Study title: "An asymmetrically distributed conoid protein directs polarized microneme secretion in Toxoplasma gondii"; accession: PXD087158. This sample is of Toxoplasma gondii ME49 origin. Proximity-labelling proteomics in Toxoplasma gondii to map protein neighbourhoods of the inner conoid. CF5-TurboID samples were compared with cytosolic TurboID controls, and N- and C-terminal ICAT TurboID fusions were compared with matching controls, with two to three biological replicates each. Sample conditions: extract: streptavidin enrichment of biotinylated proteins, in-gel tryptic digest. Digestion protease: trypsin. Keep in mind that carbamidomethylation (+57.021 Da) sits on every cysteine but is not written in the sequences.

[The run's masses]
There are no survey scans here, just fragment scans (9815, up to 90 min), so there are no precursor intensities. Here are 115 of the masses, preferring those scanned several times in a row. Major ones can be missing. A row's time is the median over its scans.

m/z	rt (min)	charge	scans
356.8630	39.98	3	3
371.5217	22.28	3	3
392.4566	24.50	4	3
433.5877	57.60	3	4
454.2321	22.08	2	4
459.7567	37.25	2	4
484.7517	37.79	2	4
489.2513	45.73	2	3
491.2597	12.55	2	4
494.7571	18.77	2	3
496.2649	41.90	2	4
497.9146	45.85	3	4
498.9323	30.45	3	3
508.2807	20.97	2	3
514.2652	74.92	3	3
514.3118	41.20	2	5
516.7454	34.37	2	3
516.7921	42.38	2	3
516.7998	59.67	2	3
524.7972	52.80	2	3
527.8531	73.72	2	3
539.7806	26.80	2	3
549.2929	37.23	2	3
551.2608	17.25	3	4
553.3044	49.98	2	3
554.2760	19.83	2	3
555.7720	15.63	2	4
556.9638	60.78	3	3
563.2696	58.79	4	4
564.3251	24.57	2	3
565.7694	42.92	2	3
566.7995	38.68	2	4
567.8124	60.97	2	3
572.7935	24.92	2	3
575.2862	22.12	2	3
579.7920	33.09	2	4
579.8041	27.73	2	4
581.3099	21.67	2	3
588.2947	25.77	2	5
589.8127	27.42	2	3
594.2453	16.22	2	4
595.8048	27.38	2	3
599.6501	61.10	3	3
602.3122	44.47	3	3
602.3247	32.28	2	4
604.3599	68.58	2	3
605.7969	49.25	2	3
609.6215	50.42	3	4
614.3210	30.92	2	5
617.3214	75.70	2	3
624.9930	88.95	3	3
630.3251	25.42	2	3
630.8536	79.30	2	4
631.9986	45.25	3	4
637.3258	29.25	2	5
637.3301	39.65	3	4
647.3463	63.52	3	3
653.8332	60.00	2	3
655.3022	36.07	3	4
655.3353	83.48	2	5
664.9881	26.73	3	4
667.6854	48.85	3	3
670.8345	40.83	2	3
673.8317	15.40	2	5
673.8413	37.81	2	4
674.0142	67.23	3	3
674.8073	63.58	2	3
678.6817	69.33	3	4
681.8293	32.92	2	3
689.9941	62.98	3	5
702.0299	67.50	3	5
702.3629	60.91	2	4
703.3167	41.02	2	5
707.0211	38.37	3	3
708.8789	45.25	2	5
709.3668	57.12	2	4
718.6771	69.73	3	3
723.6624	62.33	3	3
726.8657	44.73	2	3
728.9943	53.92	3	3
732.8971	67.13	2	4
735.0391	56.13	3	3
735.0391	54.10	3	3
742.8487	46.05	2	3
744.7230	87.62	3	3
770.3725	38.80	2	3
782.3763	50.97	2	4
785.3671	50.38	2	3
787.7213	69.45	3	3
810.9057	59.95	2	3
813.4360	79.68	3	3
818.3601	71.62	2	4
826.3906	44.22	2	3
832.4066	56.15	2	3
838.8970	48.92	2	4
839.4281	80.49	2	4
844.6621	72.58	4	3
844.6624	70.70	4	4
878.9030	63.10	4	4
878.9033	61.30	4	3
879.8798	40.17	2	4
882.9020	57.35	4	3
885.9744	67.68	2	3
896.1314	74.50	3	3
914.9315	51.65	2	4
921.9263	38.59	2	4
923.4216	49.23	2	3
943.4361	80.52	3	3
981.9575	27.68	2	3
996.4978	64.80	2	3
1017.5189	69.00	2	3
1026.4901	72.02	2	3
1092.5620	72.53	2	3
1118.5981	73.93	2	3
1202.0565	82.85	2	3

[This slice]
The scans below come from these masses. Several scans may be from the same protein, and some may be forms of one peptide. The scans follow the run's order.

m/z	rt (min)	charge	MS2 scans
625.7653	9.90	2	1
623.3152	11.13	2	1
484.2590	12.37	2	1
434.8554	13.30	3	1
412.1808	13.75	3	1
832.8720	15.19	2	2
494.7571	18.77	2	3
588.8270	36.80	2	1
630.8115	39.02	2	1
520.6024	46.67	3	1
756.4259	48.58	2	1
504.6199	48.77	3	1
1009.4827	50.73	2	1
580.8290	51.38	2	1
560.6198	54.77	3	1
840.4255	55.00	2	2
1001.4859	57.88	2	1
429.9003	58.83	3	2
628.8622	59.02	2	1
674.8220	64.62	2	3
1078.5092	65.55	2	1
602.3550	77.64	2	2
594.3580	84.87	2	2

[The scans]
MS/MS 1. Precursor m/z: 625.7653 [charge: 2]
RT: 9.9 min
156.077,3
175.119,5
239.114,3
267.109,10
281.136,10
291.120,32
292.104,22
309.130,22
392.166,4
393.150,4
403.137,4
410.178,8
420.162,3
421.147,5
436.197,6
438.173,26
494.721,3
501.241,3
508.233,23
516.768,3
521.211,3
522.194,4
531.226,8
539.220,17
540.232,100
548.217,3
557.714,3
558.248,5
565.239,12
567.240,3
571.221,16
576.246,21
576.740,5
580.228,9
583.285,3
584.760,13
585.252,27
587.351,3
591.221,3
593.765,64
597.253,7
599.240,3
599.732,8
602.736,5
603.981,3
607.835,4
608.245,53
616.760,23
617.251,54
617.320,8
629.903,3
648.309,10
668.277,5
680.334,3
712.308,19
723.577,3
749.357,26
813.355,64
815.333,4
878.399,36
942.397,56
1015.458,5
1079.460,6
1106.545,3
What it could be:
* GNHETFEM(+15.99)NR (99%)
Matched peaks: 175.119 is y1+ | 239.114 is int HE-CO | 267.109 is int HE | 281.136 is a3+ | 291.120 is b3-H2O+ | 292.104 is b3-NH3+ | 309.130 is b3+ | 410.178 is a4+ | 420.162 is b4-H2O+ | 421.147 is b4-NH3+ | 436.197 is y3+ | 438.173 is b4+ | 501.241 is y4-CH4SO+ | 508.233 is y8-CH4SO++ | 521.211 is b5-H2O+ | 522.194 is b5-NH3+ | 531.226 is y8-H2O++ | 539.220 is b5+ | 540.232 is y8++ | 548.217 is y4-NH3+ | 565.239 is y4+ | 593.765 is precursor-CH4SO++ | 597.253 is y9++ | 616.760 is precursor-H2O++ | 617.251 is precursor-NH3++ | 648.309 is y5-CH4SO+ | 668.277 is b6-H2O+ | 712.308 is y5+ | 749.357 is y6-CH4SO+ | 813.355 is y6+ | 815.333 is b7+ | 878.399 is y7-CH4SO+ | 942.397 is y7+ | 1015.458 is y8-CH4SO+ | 1079.460 is y8+

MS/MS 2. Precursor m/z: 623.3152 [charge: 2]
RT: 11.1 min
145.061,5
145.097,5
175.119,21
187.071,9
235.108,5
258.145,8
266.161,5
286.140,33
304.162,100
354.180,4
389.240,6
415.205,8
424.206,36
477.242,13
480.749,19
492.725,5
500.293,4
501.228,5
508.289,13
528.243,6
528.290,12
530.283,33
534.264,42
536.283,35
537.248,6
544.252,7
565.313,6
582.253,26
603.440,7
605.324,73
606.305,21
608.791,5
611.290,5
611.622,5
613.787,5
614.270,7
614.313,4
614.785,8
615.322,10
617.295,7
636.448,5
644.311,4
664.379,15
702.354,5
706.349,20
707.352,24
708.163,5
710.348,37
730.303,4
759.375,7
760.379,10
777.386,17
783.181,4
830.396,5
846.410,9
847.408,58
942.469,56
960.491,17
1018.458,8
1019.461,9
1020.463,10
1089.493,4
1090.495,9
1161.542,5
What it could be:
* GEVLHKYDER (99%)
Matched peaks: 175.119 is y1+ | 187.071 is b2+ | 258.145 is a3+ | 266.161 is int HK | 286.140 is b3+ | 304.162 is y2+ | 415.205 is y6-H2O++ | 424.206 is y6++ | 480.749 is y7++ | 508.289 is a5+ | 530.283 is y8++ | 536.283 is b5+ | 544.252 is int HKYD | 582.253 is y4+ | 614.313 is precursor-H2O++ | 664.379 is b6+ | 710.348 is y5+ | 847.408 is y6+ | 942.469 is b8+ | 960.491 is y7+

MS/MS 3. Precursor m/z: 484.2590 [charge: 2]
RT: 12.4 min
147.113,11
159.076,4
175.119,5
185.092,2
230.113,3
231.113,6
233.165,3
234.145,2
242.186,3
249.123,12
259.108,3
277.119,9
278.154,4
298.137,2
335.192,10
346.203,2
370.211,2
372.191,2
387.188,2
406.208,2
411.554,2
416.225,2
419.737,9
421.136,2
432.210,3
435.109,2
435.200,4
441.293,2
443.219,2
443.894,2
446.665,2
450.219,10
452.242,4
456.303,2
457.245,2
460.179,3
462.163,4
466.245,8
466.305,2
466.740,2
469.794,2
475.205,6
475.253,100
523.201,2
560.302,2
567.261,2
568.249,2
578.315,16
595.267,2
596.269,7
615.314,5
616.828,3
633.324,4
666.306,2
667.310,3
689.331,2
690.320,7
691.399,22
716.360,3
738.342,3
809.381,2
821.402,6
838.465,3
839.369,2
What it could be:
* EFLKDTSK (99%)
Matched peaks: 147.113 is y1+ | 234.145 is y2+ | 242.186 is int LK | 249.123 is a2+ | 259.108 is b2-H2O+ | 277.119 is b2+ | 335.192 is y3+ | 346.203 is y6++ | 372.191 is b3-H2O+ | 419.737 is y7++ | 432.210 is y4-H2O+ | 450.219 is y4+ | 475.253 is precursor-H2O++ | 560.302 is y5-H2O+ | 578.315 is y5+ | 615.314 is b5-H2O+ | 633.324 is b5+ | 691.399 is y6+ | 716.360 is b6-H2O+ | 821.402 is b7+ | 838.465 is y7+

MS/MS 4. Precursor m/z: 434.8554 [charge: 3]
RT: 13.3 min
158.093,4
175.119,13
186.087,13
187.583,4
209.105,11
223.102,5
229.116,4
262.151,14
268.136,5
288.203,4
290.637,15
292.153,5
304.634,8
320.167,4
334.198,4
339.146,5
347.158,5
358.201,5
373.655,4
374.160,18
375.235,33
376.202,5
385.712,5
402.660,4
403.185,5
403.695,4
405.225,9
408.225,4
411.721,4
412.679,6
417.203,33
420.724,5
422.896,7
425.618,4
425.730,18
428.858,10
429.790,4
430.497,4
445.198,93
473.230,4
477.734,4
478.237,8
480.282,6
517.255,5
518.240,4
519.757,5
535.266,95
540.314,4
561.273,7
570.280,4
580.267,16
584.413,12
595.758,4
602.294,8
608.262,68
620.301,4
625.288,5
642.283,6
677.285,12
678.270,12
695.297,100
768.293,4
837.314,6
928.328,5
What it could be:
* RGCAYCCLSR (99%)
Matched peaks: 158.093 is y1-NH3+ | 175.119 is y1+ | 187.583 is b3++ | 223.102 is b4++ | 262.151 is y2+ | 268.136 is y4++ | 304.634 is b5++ | 339.146 is y5-H2O++ | 374.160 is b3+ | 375.235 is y3+ | 417.203 is a4+ | 445.198 is b4+ | 517.255 is y4-H2O+ | 518.240 is y4-NH3+ | 535.266 is y4+ | 580.267 is a5+ | 608.262 is b5+ | 677.285 is y5-H2O+ | 678.270 is y5-NH3+ | 695.297 is y5+ | 768.293 is b6+ | 928.328 is b7+

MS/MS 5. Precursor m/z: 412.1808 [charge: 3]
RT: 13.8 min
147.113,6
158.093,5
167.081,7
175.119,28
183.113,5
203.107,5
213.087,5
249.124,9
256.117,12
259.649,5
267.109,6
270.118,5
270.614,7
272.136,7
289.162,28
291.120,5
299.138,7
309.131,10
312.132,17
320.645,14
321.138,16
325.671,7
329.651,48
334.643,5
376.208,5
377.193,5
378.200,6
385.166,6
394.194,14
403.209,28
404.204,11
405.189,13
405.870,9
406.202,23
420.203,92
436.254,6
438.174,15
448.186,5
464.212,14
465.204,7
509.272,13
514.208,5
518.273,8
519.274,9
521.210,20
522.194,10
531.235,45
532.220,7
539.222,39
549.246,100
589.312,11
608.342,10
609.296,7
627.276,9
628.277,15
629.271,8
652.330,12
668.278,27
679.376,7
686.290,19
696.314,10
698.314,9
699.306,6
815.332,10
Compared with scan 1, the neutral mass is about 16.00 Da lighter. The peaks in common include that scan's b3+, b4+, b5+, b7+ and y1+. Moved by the same mass: scan 1's y3+ to 420.203, y4+ to 549.246, y5+ to 696.314.
What it could be:
* GNHETFEMNR (99%)
Matched peaks: 158.093 is y1-NH3+ | 175.119 is y1+ | 249.124 is int TF | 267.109 is int HE | 270.118 is b5++ | 272.136 is y2-NH3+ | 289.162 is y2+ | 291.120 is b3-H2O+ | 309.131 is b3+ | 334.643 is b6-H2O++ | 420.203 is y3+ | 438.174 is b4+ | 521.210 is b5-H2O+ | 522.194 is b5-NH3+ | 531.235 is y4-H2O+ | 532.220 is y4-NH3+ | 539.222 is b5+ | 549.246 is y4+ | 668.278 is b6-H2O+ | 686.290 is b6+ | 696.314 is y5+ | 815.332 is b7+

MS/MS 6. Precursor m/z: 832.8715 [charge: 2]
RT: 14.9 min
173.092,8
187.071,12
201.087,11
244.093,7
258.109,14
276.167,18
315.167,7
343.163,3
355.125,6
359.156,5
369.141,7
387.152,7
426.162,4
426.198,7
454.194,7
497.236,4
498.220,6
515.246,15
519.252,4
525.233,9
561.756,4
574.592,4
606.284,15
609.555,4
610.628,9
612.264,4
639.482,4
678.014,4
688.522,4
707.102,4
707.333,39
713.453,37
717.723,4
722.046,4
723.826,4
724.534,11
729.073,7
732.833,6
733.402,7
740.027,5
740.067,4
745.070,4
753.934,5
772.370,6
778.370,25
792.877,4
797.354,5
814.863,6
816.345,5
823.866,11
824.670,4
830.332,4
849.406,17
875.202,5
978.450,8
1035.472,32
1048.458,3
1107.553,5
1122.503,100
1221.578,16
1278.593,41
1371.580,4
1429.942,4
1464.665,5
What it could be:
* AEGEGVSGEAATSQDTR (99%)
Matched peaks: 173.092 is a2+ | 187.071 is int EG | 201.087 is b2+ | 244.093 is int QD | 258.109 is b3+ | 276.167 is y2+ | 343.163 is int GEGV | 359.156 is a4+ | 369.141 is b4-H2O+ | 387.152 is b4+ | 426.162 is b5-H2O+ | 519.252 is y4+ | 525.233 is b6-H2O+ | 561.756 is y11++ | 606.284 is y5+ | 612.264 is b7-H2O+ | 707.333 is y6+ | 723.826 is y15-H2O++ | 732.833 is y15++ | 778.370 is y7+ | 797.354 is y16++ | 816.345 is b9+ | 823.866 is precursor-H2O++ | 849.406 is y8+ | 978.450 is y9+ | 1035.472 is y10+ | 1122.503 is y11+ | 1221.578 is y12+ | 1278.593 is y13+ | 1371.580 is b15-H2O+ | 1464.665 is y15+

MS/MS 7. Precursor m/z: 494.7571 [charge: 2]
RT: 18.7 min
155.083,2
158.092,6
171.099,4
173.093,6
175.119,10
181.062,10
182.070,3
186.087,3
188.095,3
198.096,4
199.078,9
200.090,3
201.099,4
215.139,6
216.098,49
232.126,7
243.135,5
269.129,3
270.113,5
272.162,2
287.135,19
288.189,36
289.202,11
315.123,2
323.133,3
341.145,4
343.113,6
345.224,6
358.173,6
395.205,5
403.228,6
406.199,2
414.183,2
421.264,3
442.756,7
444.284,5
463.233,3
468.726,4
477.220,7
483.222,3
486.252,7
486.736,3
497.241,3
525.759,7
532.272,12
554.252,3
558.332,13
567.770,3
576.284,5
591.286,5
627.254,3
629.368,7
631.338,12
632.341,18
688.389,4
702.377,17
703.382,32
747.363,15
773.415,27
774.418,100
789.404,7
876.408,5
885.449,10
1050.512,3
What it could be:
* SQAAVEDLR (99%)
Matched peaks: 158.092 is y1-NH3+ | 175.119 is y1+ | 216.098 is b2+ | 287.135 is b3+ | 341.145 is b4-NH3+ | 358.173 is b4+ | 403.228 is y3+ | 532.272 is y4+ | 631.338 is y5+ | 702.377 is y6+ | 773.415 is y7+

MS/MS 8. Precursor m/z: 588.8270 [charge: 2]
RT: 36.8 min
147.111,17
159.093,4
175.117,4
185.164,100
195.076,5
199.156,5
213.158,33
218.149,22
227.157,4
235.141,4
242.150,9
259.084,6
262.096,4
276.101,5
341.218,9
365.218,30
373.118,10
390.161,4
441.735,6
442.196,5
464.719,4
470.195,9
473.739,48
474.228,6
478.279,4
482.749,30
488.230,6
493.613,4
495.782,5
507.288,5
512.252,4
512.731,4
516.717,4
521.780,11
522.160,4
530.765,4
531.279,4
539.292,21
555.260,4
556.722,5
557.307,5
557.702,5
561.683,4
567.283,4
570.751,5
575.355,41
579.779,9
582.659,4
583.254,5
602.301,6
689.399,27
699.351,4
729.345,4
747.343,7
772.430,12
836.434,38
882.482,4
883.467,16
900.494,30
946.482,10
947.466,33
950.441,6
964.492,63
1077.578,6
What it could be:
* VIQM(+15.99)NPLFAK (99%)
Matched peaks: 147.111 is y1+ | 185.164 is a2+ | 213.158 is b2+ | 218.149 is y2+ | 242.150 is int IQ | 276.101 is int QM(+15.99) | 341.218 is b3+ | 365.218 is y3+ | 482.749 is y8++ | 539.292 is y9++ | 575.355 is y5+ | 602.301 is b5+ | 689.399 is y6+ | 699.351 is b6+ | 772.430 is y7-CH4SO+ | 836.434 is y7+ | 900.494 is y8-CH4SO+ | 947.466 is y8-NH3+ | 964.492 is y8+ | 1077.578 is y9+

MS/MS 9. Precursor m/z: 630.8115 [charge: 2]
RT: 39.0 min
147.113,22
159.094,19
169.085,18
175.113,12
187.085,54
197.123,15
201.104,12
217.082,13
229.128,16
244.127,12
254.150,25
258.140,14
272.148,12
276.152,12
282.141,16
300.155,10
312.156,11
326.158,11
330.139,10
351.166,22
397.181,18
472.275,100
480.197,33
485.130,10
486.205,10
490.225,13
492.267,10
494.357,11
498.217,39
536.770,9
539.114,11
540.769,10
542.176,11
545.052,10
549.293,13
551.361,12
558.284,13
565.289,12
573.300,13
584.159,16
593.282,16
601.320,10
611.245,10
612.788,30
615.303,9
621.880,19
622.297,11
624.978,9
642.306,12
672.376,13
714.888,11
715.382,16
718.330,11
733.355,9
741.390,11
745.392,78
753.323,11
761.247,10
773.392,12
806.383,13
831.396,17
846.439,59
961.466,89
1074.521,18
What it could be:
* EGLDTLCPVEK (99%)
Matched peaks: 147.113 is y1+ | 276.152 is y2+ | 282.141 is b3-H2O+ | 300.155 is b3+ | 472.275 is y4+ | 486.205 is int CPVE | 498.217 is b5-H2O+ | 622.297 is precursor-NH3++ | 745.392 is y6+ | 846.439 is y7+ | 961.466 is y8+

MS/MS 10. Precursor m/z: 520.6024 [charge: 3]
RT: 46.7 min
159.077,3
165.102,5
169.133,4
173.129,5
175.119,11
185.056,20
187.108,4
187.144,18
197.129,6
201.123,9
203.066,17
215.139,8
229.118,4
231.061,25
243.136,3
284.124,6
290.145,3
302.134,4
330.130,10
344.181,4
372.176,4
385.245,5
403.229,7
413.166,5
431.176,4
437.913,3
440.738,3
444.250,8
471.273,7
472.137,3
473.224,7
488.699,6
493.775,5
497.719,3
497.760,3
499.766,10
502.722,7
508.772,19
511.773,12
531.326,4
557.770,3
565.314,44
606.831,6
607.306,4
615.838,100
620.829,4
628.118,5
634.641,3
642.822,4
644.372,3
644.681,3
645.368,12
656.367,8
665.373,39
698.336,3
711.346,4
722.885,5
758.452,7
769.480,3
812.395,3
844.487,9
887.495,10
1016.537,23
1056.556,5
What it could be:
* DDVTLEEINKIDR (99%)
Matched peaks: 173.129 is int VT-CO | 175.119 is y1+ | 187.144 is int TL-CO | 197.129 is int TL-H2O | 201.123 is int VT | 203.066 is a2+ | 215.139 is int TL | 229.118 is int ID | 231.061 is b2+ | 243.136 is int LE | 290.145 is y2+ | 302.134 is a3+ | 330.130 is b3+ | 344.181 is int TLE | 372.176 is int LEE | 403.229 is y3+ | 413.166 is b4-H2O+ | 431.176 is b4+ | 444.250 is y7++ | 473.224 is int TLEE | 499.766 is y8-H2O++ | 508.772 is y8++ | 531.326 is y4+ | 565.314 is y9++ | 606.831 is y10-H2O++ | 615.838 is y10++ | 645.368 is y5+ | 656.367 is y11-H2O++ | 665.373 is y11++ | 722.885 is y12++ | 758.452 is y6+ | 887.495 is y7+ | 1016.537 is y8+

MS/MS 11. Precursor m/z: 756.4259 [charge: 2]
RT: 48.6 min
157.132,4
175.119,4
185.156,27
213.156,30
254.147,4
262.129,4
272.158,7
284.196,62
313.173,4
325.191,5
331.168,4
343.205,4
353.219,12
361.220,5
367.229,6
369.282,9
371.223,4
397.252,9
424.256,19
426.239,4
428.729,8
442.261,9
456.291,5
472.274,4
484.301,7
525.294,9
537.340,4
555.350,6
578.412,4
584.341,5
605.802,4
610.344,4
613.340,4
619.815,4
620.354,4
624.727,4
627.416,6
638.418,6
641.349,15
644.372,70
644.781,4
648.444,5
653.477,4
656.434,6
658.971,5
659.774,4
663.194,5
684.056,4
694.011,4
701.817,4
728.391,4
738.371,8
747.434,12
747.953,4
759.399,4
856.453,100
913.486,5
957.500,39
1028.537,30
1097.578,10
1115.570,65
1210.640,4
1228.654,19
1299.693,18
What it could be:
* VIALSATPDPSVVSR (99%)
Matched peaks: 175.119 is y1+ | 284.196 is b3+ | 343.205 is y3-H2O+ | 361.220 is y3+ | 428.729 is y8++ | 537.340 is b6-H2O+ | 555.350 is b6+ | 641.349 is y13-H2O++ | 644.372 is y6+ | 759.399 is y7+ | 856.453 is y8+ | 957.500 is y9+ | 1028.537 is y10+ | 1115.570 is y11+ | 1210.640 is y12-H2O+ | 1228.654 is y12+ | 1299.693 is y13+

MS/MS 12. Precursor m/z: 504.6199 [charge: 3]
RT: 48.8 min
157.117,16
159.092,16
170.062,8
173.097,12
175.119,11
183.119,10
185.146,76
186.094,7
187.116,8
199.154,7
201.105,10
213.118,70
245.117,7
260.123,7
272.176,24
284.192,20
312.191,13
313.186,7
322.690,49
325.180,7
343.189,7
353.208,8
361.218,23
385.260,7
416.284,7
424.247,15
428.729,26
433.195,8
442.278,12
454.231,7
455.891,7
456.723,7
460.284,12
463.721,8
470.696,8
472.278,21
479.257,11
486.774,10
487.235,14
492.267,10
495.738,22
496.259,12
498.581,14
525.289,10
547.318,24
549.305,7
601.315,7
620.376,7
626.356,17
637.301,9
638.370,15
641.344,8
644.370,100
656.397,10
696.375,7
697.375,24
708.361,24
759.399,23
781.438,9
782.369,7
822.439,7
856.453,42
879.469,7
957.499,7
Same neutral mass as scan 11, at another charge and at about the same time. Shared peaks include that scan's b3+, y1+, y3+, y6+, y7+, y8+, y8++ and y9+.
What it could be:
* VIALSATPDPSVVSR (99%)
Matched peaks: 175.119 is y1+ | 260.123 is int SAT | 284.192 is b3+ | 322.690 is y6++ | 361.218 is y3+ | 428.729 is y8++ | 442.278 is y4-H2O+ | 460.284 is y4+ | 479.257 is y9++ | 547.318 is y5+ | 626.356 is y6-H2O+ | 641.344 is y13-H2O++ | 644.370 is y6+ | 656.397 is b7+ | 759.399 is y7+ | 856.453 is y8+ | 957.499 is y9+

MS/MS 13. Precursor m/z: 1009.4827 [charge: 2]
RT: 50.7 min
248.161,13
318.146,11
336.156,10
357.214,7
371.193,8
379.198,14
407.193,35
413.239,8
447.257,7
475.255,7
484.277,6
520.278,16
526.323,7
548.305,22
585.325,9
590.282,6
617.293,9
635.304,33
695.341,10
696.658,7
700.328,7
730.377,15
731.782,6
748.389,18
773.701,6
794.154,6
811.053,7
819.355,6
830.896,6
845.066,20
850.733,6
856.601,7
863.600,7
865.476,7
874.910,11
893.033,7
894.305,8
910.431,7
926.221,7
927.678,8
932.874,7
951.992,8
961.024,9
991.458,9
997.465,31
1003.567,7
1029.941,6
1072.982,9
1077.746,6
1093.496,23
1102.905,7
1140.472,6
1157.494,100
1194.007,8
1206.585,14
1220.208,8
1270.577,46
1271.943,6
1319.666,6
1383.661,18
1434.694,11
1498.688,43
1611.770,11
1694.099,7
What it could be:
* YTAAIDLICSNTM(+15.99)TAQTK (99%)
Matched peaks: 248.161 is y2+ | 318.146 is b3-H2O+ | 336.156 is b3+ | 357.214 is int TAAI | 371.193 is int AAID | 379.198 is a4+ | 407.193 is b4+ | 413.239 is int AIDL | 447.257 is y4+ | 520.278 is b5+ | 548.305 is y5+ | 617.293 is b6-H2O+ | 635.304 is b6+ | 695.341 is y6+ | 730.377 is b7-H2O+ | 748.389 is b7+ | 910.431 is y8+ | 997.465 is y9+ | 1093.496 is y10-CH4SO+ | 1140.472 is y10-NH3+ | 1157.494 is y10+ | 1206.585 is y11-CH4SO+ | 1270.577 is y11+ | 1319.666 is y12-CH4SO+ | 1383.661 is y12+ | 1434.694 is y13-CH4SO+ | 1498.688 is y13+ | 1611.770 is y14+

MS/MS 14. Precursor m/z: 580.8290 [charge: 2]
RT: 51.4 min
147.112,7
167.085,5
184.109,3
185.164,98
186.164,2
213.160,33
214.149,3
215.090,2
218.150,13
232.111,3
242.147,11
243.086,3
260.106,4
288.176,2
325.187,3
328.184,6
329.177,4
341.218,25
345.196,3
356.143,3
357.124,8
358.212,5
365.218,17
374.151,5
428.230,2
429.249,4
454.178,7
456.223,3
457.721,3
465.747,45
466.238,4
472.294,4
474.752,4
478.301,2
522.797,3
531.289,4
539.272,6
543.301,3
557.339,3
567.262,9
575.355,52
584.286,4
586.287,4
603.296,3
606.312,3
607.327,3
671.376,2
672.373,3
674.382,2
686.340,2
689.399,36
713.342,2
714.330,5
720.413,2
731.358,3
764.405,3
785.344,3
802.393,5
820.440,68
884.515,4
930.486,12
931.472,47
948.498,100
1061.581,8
Compared with scan 8, the neutral mass is about 16.00 Da lighter. The peaks in common include scan 8's b2+, b3+, y1+, y2+, y3+, y5+ and y6+. Moved by the same mass, divided by the ion's charge: scan 8's y7+ to 820.440, y8+ to 948.498, y8++ to 474.752, y9+ to 1061.581, y9++ to 531.289.
What it could be:
* VIQMNPLFAK (99%)
Matched peaks: 147.112 is y1+ | 185.164 is a2+ | 213.160 is b2+ | 218.150 is y2+ | 232.111 is int QM-CO | 260.106 is int QM | 325.187 is int NPL | 341.218 is b3+ | 358.212 is int PLF | 365.218 is y3+ | 374.151 is int QMN | 429.249 is int PLFA | 466.238 is y8-NH3++ | 474.752 is y8++ | 478.301 is y4+ | 531.289 is y9++ | 575.355 is y5+ | 672.373 is y6-NH3+ | 689.399 is y6+ | 820.440 is y7+ | 931.472 is y8-NH3+ | 948.498 is y8+ | 1061.581 is y9+

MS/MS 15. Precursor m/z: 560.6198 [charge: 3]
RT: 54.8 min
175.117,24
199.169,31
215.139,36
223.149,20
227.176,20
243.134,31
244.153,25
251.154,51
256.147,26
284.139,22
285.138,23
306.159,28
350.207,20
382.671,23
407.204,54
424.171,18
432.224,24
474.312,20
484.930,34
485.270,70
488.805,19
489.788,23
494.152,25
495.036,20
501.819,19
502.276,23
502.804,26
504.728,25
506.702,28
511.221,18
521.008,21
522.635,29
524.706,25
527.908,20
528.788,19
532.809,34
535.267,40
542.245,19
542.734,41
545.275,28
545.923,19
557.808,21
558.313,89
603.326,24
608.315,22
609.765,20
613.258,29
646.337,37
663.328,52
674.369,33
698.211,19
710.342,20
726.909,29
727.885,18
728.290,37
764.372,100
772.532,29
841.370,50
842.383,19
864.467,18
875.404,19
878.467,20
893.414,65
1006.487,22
What it could be:
* LEAFAAAIETQQTMR (99%)
Matched peaks: 175.117 is y1+ | 215.139 is a2+ | 243.134 is b2+ | 306.159 is y2+ | 407.204 is y3+ | 535.267 is y4+ | 663.328 is y5+ | 710.342 is y13-H2O++ | 764.372 is y6+ | 875.404 is y7-H2O+ | 893.414 is y7+ | 1006.487 is y8+

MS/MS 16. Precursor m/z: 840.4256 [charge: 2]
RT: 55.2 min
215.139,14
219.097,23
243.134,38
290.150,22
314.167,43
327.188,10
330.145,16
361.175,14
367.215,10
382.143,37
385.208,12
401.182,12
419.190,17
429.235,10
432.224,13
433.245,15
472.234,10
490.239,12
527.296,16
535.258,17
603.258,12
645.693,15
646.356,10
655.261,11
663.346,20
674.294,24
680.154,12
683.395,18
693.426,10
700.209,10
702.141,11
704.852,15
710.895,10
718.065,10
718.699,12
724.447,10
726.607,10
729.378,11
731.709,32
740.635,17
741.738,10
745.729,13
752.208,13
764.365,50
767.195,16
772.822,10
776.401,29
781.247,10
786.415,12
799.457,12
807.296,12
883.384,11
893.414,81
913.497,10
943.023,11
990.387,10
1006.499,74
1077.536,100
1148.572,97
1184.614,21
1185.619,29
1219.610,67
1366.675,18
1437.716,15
The same neutral mass as scan 15, at another charge and at about the same time. Shared peaks include scan 15's b2+, y6+, y7+ and y8+.
What it could be:
* LEAFAAAIETQQTMR (99%)
Matched peaks: 215.139 is a2+ | 243.134 is b2+ | 290.150 is int AFA | 314.167 is b3+ | 385.208 is int AAIE | 419.190 is int EAFA | 764.365 is y6+ | 893.414 is y7+ | 1006.499 is y8+ | 1077.536 is y9+ | 1148.572 is y10+ | 1219.610 is y11+ | 1366.675 is y12+ | 1437.716 is y13+

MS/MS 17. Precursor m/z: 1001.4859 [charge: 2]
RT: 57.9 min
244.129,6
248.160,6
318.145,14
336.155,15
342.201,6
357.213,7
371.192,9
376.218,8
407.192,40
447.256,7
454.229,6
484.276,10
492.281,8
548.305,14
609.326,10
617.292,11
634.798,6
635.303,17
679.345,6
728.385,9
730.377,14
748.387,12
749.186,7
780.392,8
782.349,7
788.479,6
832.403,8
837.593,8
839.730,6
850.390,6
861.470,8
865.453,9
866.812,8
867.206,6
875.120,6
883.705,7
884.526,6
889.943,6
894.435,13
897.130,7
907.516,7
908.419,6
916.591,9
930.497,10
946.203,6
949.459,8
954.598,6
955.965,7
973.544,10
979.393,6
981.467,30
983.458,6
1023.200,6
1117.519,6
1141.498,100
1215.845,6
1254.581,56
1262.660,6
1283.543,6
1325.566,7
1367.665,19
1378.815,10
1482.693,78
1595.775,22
Relative to scan 13, this peptide measures about 15.99 Da lighter. Shared peaks include scan 13's b3+, b4+, b6+, b7+, y2+, y4+ and y5+. Shifted by that mass: scan 13's y6+ to 679.345, y8+ to 894.435, y9+ to 981.467, y10+ to 1141.498, y11+ to 1254.581.
What it could be:
* YTAAIDLICSNTMTAQTK (99%)
Matched peaks: 244.129 is int TAA | 248.160 is y2+ | 318.145 is b3-H2O+ | 336.155 is b3+ | 342.201 is int IDL | 357.213 is int TAAI | 371.192 is int AAID | 376.218 is y3+ | 407.192 is b4+ | 447.256 is y4+ | 548.305 is y5+ | 617.292 is b6-H2O+ | 635.303 is b6+ | 679.345 is y6+ | 730.377 is b7-H2O+ | 748.387 is b7+ | 780.392 is y7+ | 861.470 is b8+ | 894.435 is y8+ | 981.467 is y9+ | 1141.498 is y10+ | 1254.581 is y11+ | 1367.665 is y12+ | 1482.693 is y13+ | 1595.775 is y14+

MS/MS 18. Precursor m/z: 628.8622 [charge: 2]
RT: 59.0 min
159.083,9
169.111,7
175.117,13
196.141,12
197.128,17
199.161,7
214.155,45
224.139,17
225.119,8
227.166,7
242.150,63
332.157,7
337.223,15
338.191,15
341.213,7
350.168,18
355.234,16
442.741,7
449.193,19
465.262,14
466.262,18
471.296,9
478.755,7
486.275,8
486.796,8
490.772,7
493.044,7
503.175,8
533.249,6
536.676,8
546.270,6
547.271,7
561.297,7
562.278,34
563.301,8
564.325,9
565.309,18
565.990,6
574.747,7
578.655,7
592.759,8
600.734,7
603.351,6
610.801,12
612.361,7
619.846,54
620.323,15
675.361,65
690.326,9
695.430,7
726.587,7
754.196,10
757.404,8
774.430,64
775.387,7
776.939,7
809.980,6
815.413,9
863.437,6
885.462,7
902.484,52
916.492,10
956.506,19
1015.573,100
What it could be:
* QILQVLLCNR (99%)
Matched peaks: 175.117 is y1+ | 214.155 is a2+ | 224.139 is b2-H2O+ | 242.150 is b2+ | 337.223 is b3-H2O+ | 355.234 is b3+ | 449.193 is y3+ | 466.262 is b4-NH3+ | 486.275 is int VLLC | 562.278 is y4+ | 675.361 is y5+ | 757.404 is y6-NH3+ | 774.430 is y6+ | 885.462 is y7-NH3+ | 902.484 is y7+ | 1015.573 is y8+

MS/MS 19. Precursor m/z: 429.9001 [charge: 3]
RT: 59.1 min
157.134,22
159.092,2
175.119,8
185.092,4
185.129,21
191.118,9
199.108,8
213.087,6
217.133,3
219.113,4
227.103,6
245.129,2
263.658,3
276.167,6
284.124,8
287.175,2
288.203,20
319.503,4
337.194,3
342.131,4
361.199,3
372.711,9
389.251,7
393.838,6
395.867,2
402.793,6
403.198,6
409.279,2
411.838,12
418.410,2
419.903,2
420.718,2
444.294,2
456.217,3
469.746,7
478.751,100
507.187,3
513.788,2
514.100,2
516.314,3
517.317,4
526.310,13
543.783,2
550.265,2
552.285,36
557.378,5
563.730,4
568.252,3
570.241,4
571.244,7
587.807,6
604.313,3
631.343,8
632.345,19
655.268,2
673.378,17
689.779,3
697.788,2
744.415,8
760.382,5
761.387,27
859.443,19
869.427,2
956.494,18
What it could be:
* LAFPDAFHLTR (99%)
Matched peaks: 157.134 is a2+ | 175.119 is y1+ | 185.092 is int PD-CO | 185.129 is b2+ | 191.118 is int AF-CO | 213.087 is int PD | 217.133 is int FP-CO | 219.113 is int AF | 245.129 is int FP | 263.658 is y4++ | 276.167 is y2+ | 284.124 is int PDA | 319.503 is y8+++ | 337.194 is y5++ | 372.711 is y6++ | 389.251 is y3+ | 469.746 is y8-H2O++ | 478.751 is y8++ | 526.310 is y4+ | 552.285 is y9++ | 568.252 is int PDAFH | 587.807 is y10++ | 673.378 is y5+ | 744.415 is y6+ | 859.443 is y7+ | 956.494 is y8+

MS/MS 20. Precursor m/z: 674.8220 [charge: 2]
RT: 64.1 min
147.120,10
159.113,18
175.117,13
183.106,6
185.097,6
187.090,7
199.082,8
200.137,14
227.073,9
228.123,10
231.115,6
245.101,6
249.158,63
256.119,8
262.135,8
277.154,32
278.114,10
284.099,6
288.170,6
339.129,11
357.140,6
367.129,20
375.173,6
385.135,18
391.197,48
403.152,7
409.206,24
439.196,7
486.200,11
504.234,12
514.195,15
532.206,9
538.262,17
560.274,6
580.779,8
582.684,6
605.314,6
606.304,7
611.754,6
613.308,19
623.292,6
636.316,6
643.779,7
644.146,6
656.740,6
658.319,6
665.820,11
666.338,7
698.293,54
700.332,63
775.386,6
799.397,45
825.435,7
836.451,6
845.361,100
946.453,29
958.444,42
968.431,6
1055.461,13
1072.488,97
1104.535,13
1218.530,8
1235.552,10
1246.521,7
What it could be:
* LYNLFCESFR (99%)
Matched peaks: 175.117 is y1+ | 249.158 is a2+ | 277.154 is b2+ | 278.114 is int YN | 391.197 is b3+ | 538.262 is y4+ | 665.820 is precursor-H2O++ | 698.293 is y5+ | 845.361 is y6+ | 958.444 is y7+ | 1055.461 is y8-NH3+ | 1072.488 is y8+ | 1218.530 is y9-NH3+ | 1235.552 is y9+
Probably co-isolated: EDGTFVSGFFDK, 2+, precursor 674.81. Ions: 409.206 is y3+ | 700.332 is y6+ | 799.397 is y7+ | 1104.535 is y10+

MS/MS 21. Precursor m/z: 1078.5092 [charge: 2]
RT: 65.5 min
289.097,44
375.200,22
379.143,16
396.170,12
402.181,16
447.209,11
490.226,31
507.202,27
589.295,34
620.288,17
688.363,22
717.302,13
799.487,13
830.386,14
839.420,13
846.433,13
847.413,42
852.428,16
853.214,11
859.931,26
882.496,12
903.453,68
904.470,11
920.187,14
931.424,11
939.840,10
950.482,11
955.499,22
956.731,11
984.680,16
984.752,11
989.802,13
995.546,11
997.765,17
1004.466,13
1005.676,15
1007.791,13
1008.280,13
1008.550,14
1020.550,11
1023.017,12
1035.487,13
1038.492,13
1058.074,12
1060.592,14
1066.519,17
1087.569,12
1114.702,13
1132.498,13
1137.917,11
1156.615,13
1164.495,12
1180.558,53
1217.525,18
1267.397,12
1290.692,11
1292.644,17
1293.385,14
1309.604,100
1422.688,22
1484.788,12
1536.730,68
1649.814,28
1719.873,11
What it could be:
* AFCQINLENYGSAVVDAER (99%)
Matched peaks: 289.097 is int CQ | 375.200 is y3+ | 379.143 is b3+ | 402.181 is int CQI | 490.226 is y4+ | 507.202 is b4+ | 589.295 is y5+ | 620.288 is b5+ | 688.363 is y6+ | 717.302 is b6-NH3+ | 830.386 is b7-NH3+ | 846.433 is y8+ | 847.413 is b7+ | 903.453 is y9+ | 1066.519 is y10+ | 1180.558 is y11+ | 1309.604 is y12+ | 1422.688 is y13+ | 1536.730 is y14+ | 1649.814 is y15+

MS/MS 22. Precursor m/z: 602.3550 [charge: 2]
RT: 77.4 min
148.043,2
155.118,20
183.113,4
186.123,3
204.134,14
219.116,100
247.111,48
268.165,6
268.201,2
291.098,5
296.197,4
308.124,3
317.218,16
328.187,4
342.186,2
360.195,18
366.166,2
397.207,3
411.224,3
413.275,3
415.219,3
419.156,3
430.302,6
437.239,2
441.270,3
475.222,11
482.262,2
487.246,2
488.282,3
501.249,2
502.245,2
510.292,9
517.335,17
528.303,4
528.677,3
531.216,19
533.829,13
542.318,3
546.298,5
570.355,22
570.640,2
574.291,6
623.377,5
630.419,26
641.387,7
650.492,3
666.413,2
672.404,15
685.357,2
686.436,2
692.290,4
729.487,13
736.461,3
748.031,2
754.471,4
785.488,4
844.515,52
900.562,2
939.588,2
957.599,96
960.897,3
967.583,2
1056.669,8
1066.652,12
What it could be:
* M(+15.99)VLDVISLLGK (99%)
Matched peaks: 183.113 is b2-CH4SO+ | 186.123 is y2-H2O+ | 204.134 is y2+ | 219.116 is a2+ | 247.111 is b2+ | 296.197 is b3-CH4SO+ | 317.218 is y3+ | 328.187 is int VLD | 342.186 is b3-H2O+ | 360.195 is b3+ | 411.224 is b4-CH4SO+ | 413.275 is y4-NH3+ | 415.219 is int DVIS | 430.302 is y4+ | 441.270 is int LDVI | 475.222 is b4+ | 510.292 is b5-CH4SO+ | 517.335 is y5+ | 546.298 is a5+ | 570.355 is precursor-CH4SO++ | 574.291 is b5+ | 623.377 is b6-CH4SO+ | 630.419 is y6+ | 729.487 is y7+ | 844.515 is y8+ | 939.588 is y9-H2O+ | 957.599 is y9+ | 1056.669 is y10+

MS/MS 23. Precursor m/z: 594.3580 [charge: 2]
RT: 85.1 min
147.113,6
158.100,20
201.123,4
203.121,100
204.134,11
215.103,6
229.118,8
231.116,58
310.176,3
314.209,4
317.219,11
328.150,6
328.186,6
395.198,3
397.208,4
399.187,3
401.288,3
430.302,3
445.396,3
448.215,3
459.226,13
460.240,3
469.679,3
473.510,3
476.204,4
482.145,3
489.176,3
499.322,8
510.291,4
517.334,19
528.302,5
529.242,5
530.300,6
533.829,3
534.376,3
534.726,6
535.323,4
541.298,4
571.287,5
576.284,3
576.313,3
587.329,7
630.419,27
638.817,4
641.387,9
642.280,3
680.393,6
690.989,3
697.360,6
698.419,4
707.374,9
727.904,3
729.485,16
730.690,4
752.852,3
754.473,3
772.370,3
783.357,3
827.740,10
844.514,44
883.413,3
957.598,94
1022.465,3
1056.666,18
Compared with scan 22, this peptide measures about 15.99 Da lighter. Recurring here: that scan's y3+, y4+, y5+, y6+, y7+, y8+, y9+ and y10+. Shifted by that mass: that scan's b2+ to 231.116, b4+ to 459.226.
What it could be:
* MVLDVISLLGK (99%)
Matched peaks: 147.113 is y1+ | 201.123 is int IS | 203.121 is a2+ | 204.134 is y2+ | 215.103 is int DV | 229.118 is int LD | 231.116 is b2+ | 314.209 is int ISL | 317.219 is y3+ | 328.186 is int VLD | 430.302 is y4+ | 459.226 is b4+ | 499.322 is y5-H2O+ | 517.334 is y5+ | 630.419 is y6+ | 729.485 is y7+ | 844.514 is y8+ | 957.598 is y9+ | 1056.666 is y10+

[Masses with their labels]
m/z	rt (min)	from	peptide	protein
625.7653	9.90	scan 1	GNHETFEM(+15.99)NR	Serine/threonine-protein phosphatase T (A0A125YH76)
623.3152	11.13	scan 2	GEVLHKYDER	Serine/threonine-protein phosphatase T (A0A125YH76)
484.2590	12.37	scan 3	EFLKDTSK	Serine/threonine-protein phosphatase T (A0A125YH76)
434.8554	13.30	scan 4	RGCAYCCLSR	Serine/threonine-protein phosphatase T (A0A125YH76)
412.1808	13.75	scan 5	GNHETFEMNR	Serine/threonine-protein phosphatase T (A0A125YH76)
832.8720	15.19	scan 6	AEGEGVSGEAATSQDTR	Serine/threonine-protein phosphatase T (A0A125YH76)
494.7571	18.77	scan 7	SQAAVEDLR	Serine/threonine-protein phosphatase T (A0A125YH76)
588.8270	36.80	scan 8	VIQM(+15.99)NPLFAK	Serine/threonine-protein phosphatase T (A0A125YH76)
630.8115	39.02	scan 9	EGLDTLCPVEK	Serine/threonine-protein phosphatase T (A0A125YH76)
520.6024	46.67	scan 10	DDVTLEEINKIDR	Serine/threonine-protein phosphatase T (A0A125YH76)
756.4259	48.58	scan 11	VIALSATPDPSVVSR	Serine/threonine-protein phosphatase T (A0A125YH76)
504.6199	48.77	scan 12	VIALSATPDPSVVSR	Serine/threonine-protein phosphatase T (A0A125YH76)
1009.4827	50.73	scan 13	YTAAIDLICSNTM(+15.99)TAQTK	Serine/threonine-protein phosphatase T (A0A125YH76)
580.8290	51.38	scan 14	VIQMNPLFAK	Serine/threonine-protein phosphatase T (A0A125YH76)
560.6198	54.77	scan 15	LEAFAAAIETQQTMR	Serine/threonine-protein phosphatase T (A0A125YH76)
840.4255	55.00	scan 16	LEAFAAAIETQQTMR	Serine/threonine-protein phosphatase T (A0A125YH76)
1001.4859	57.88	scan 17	YTAAIDLICSNTMTAQTK	Serine/threonine-protein phosphatase T (A0A125YH76)
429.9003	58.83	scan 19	LAFPDAFHLTR	Serine/threonine-protein phosphatase T (A0A125YH76)
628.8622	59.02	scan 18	QILQVLLCNR	Serine/threonine-protein phosphatase T (A0A125YH76)
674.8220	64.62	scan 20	LYNLFCESFR	Serine/threonine-protein phosphatase T (A0A125YH76)
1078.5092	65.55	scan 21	AFCQINLENYGSAVVDAER	Serine/threonine-protein phosphatase T (A0A125YH76)
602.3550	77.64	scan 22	M(+15.99)VLDVISLLGK	Serine/threonine-protein phosphatase T (A0A125YH76)
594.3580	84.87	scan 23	MVLDVISLLGK	Serine/threonine-protein phosphatase T (A0A125YH76)

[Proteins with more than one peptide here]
- Scans 1, 2, 3, 4, 5, 6, 7, 8, 9, 10, 11, 12, 13, 14, 15, 16, 17, 18, 19, 20, 21, 22 and 23: 17 peptides of Serine/threonine-protein phosphatase T (TGME49_312200, A0A125YH76). These scans cover residues 2-18, 29-37, 84-140, 145-154, 165-179, 189-203, 211-221, 246-253, 263-273, 342-362, 368-387 and 410-422 of its 548 residues.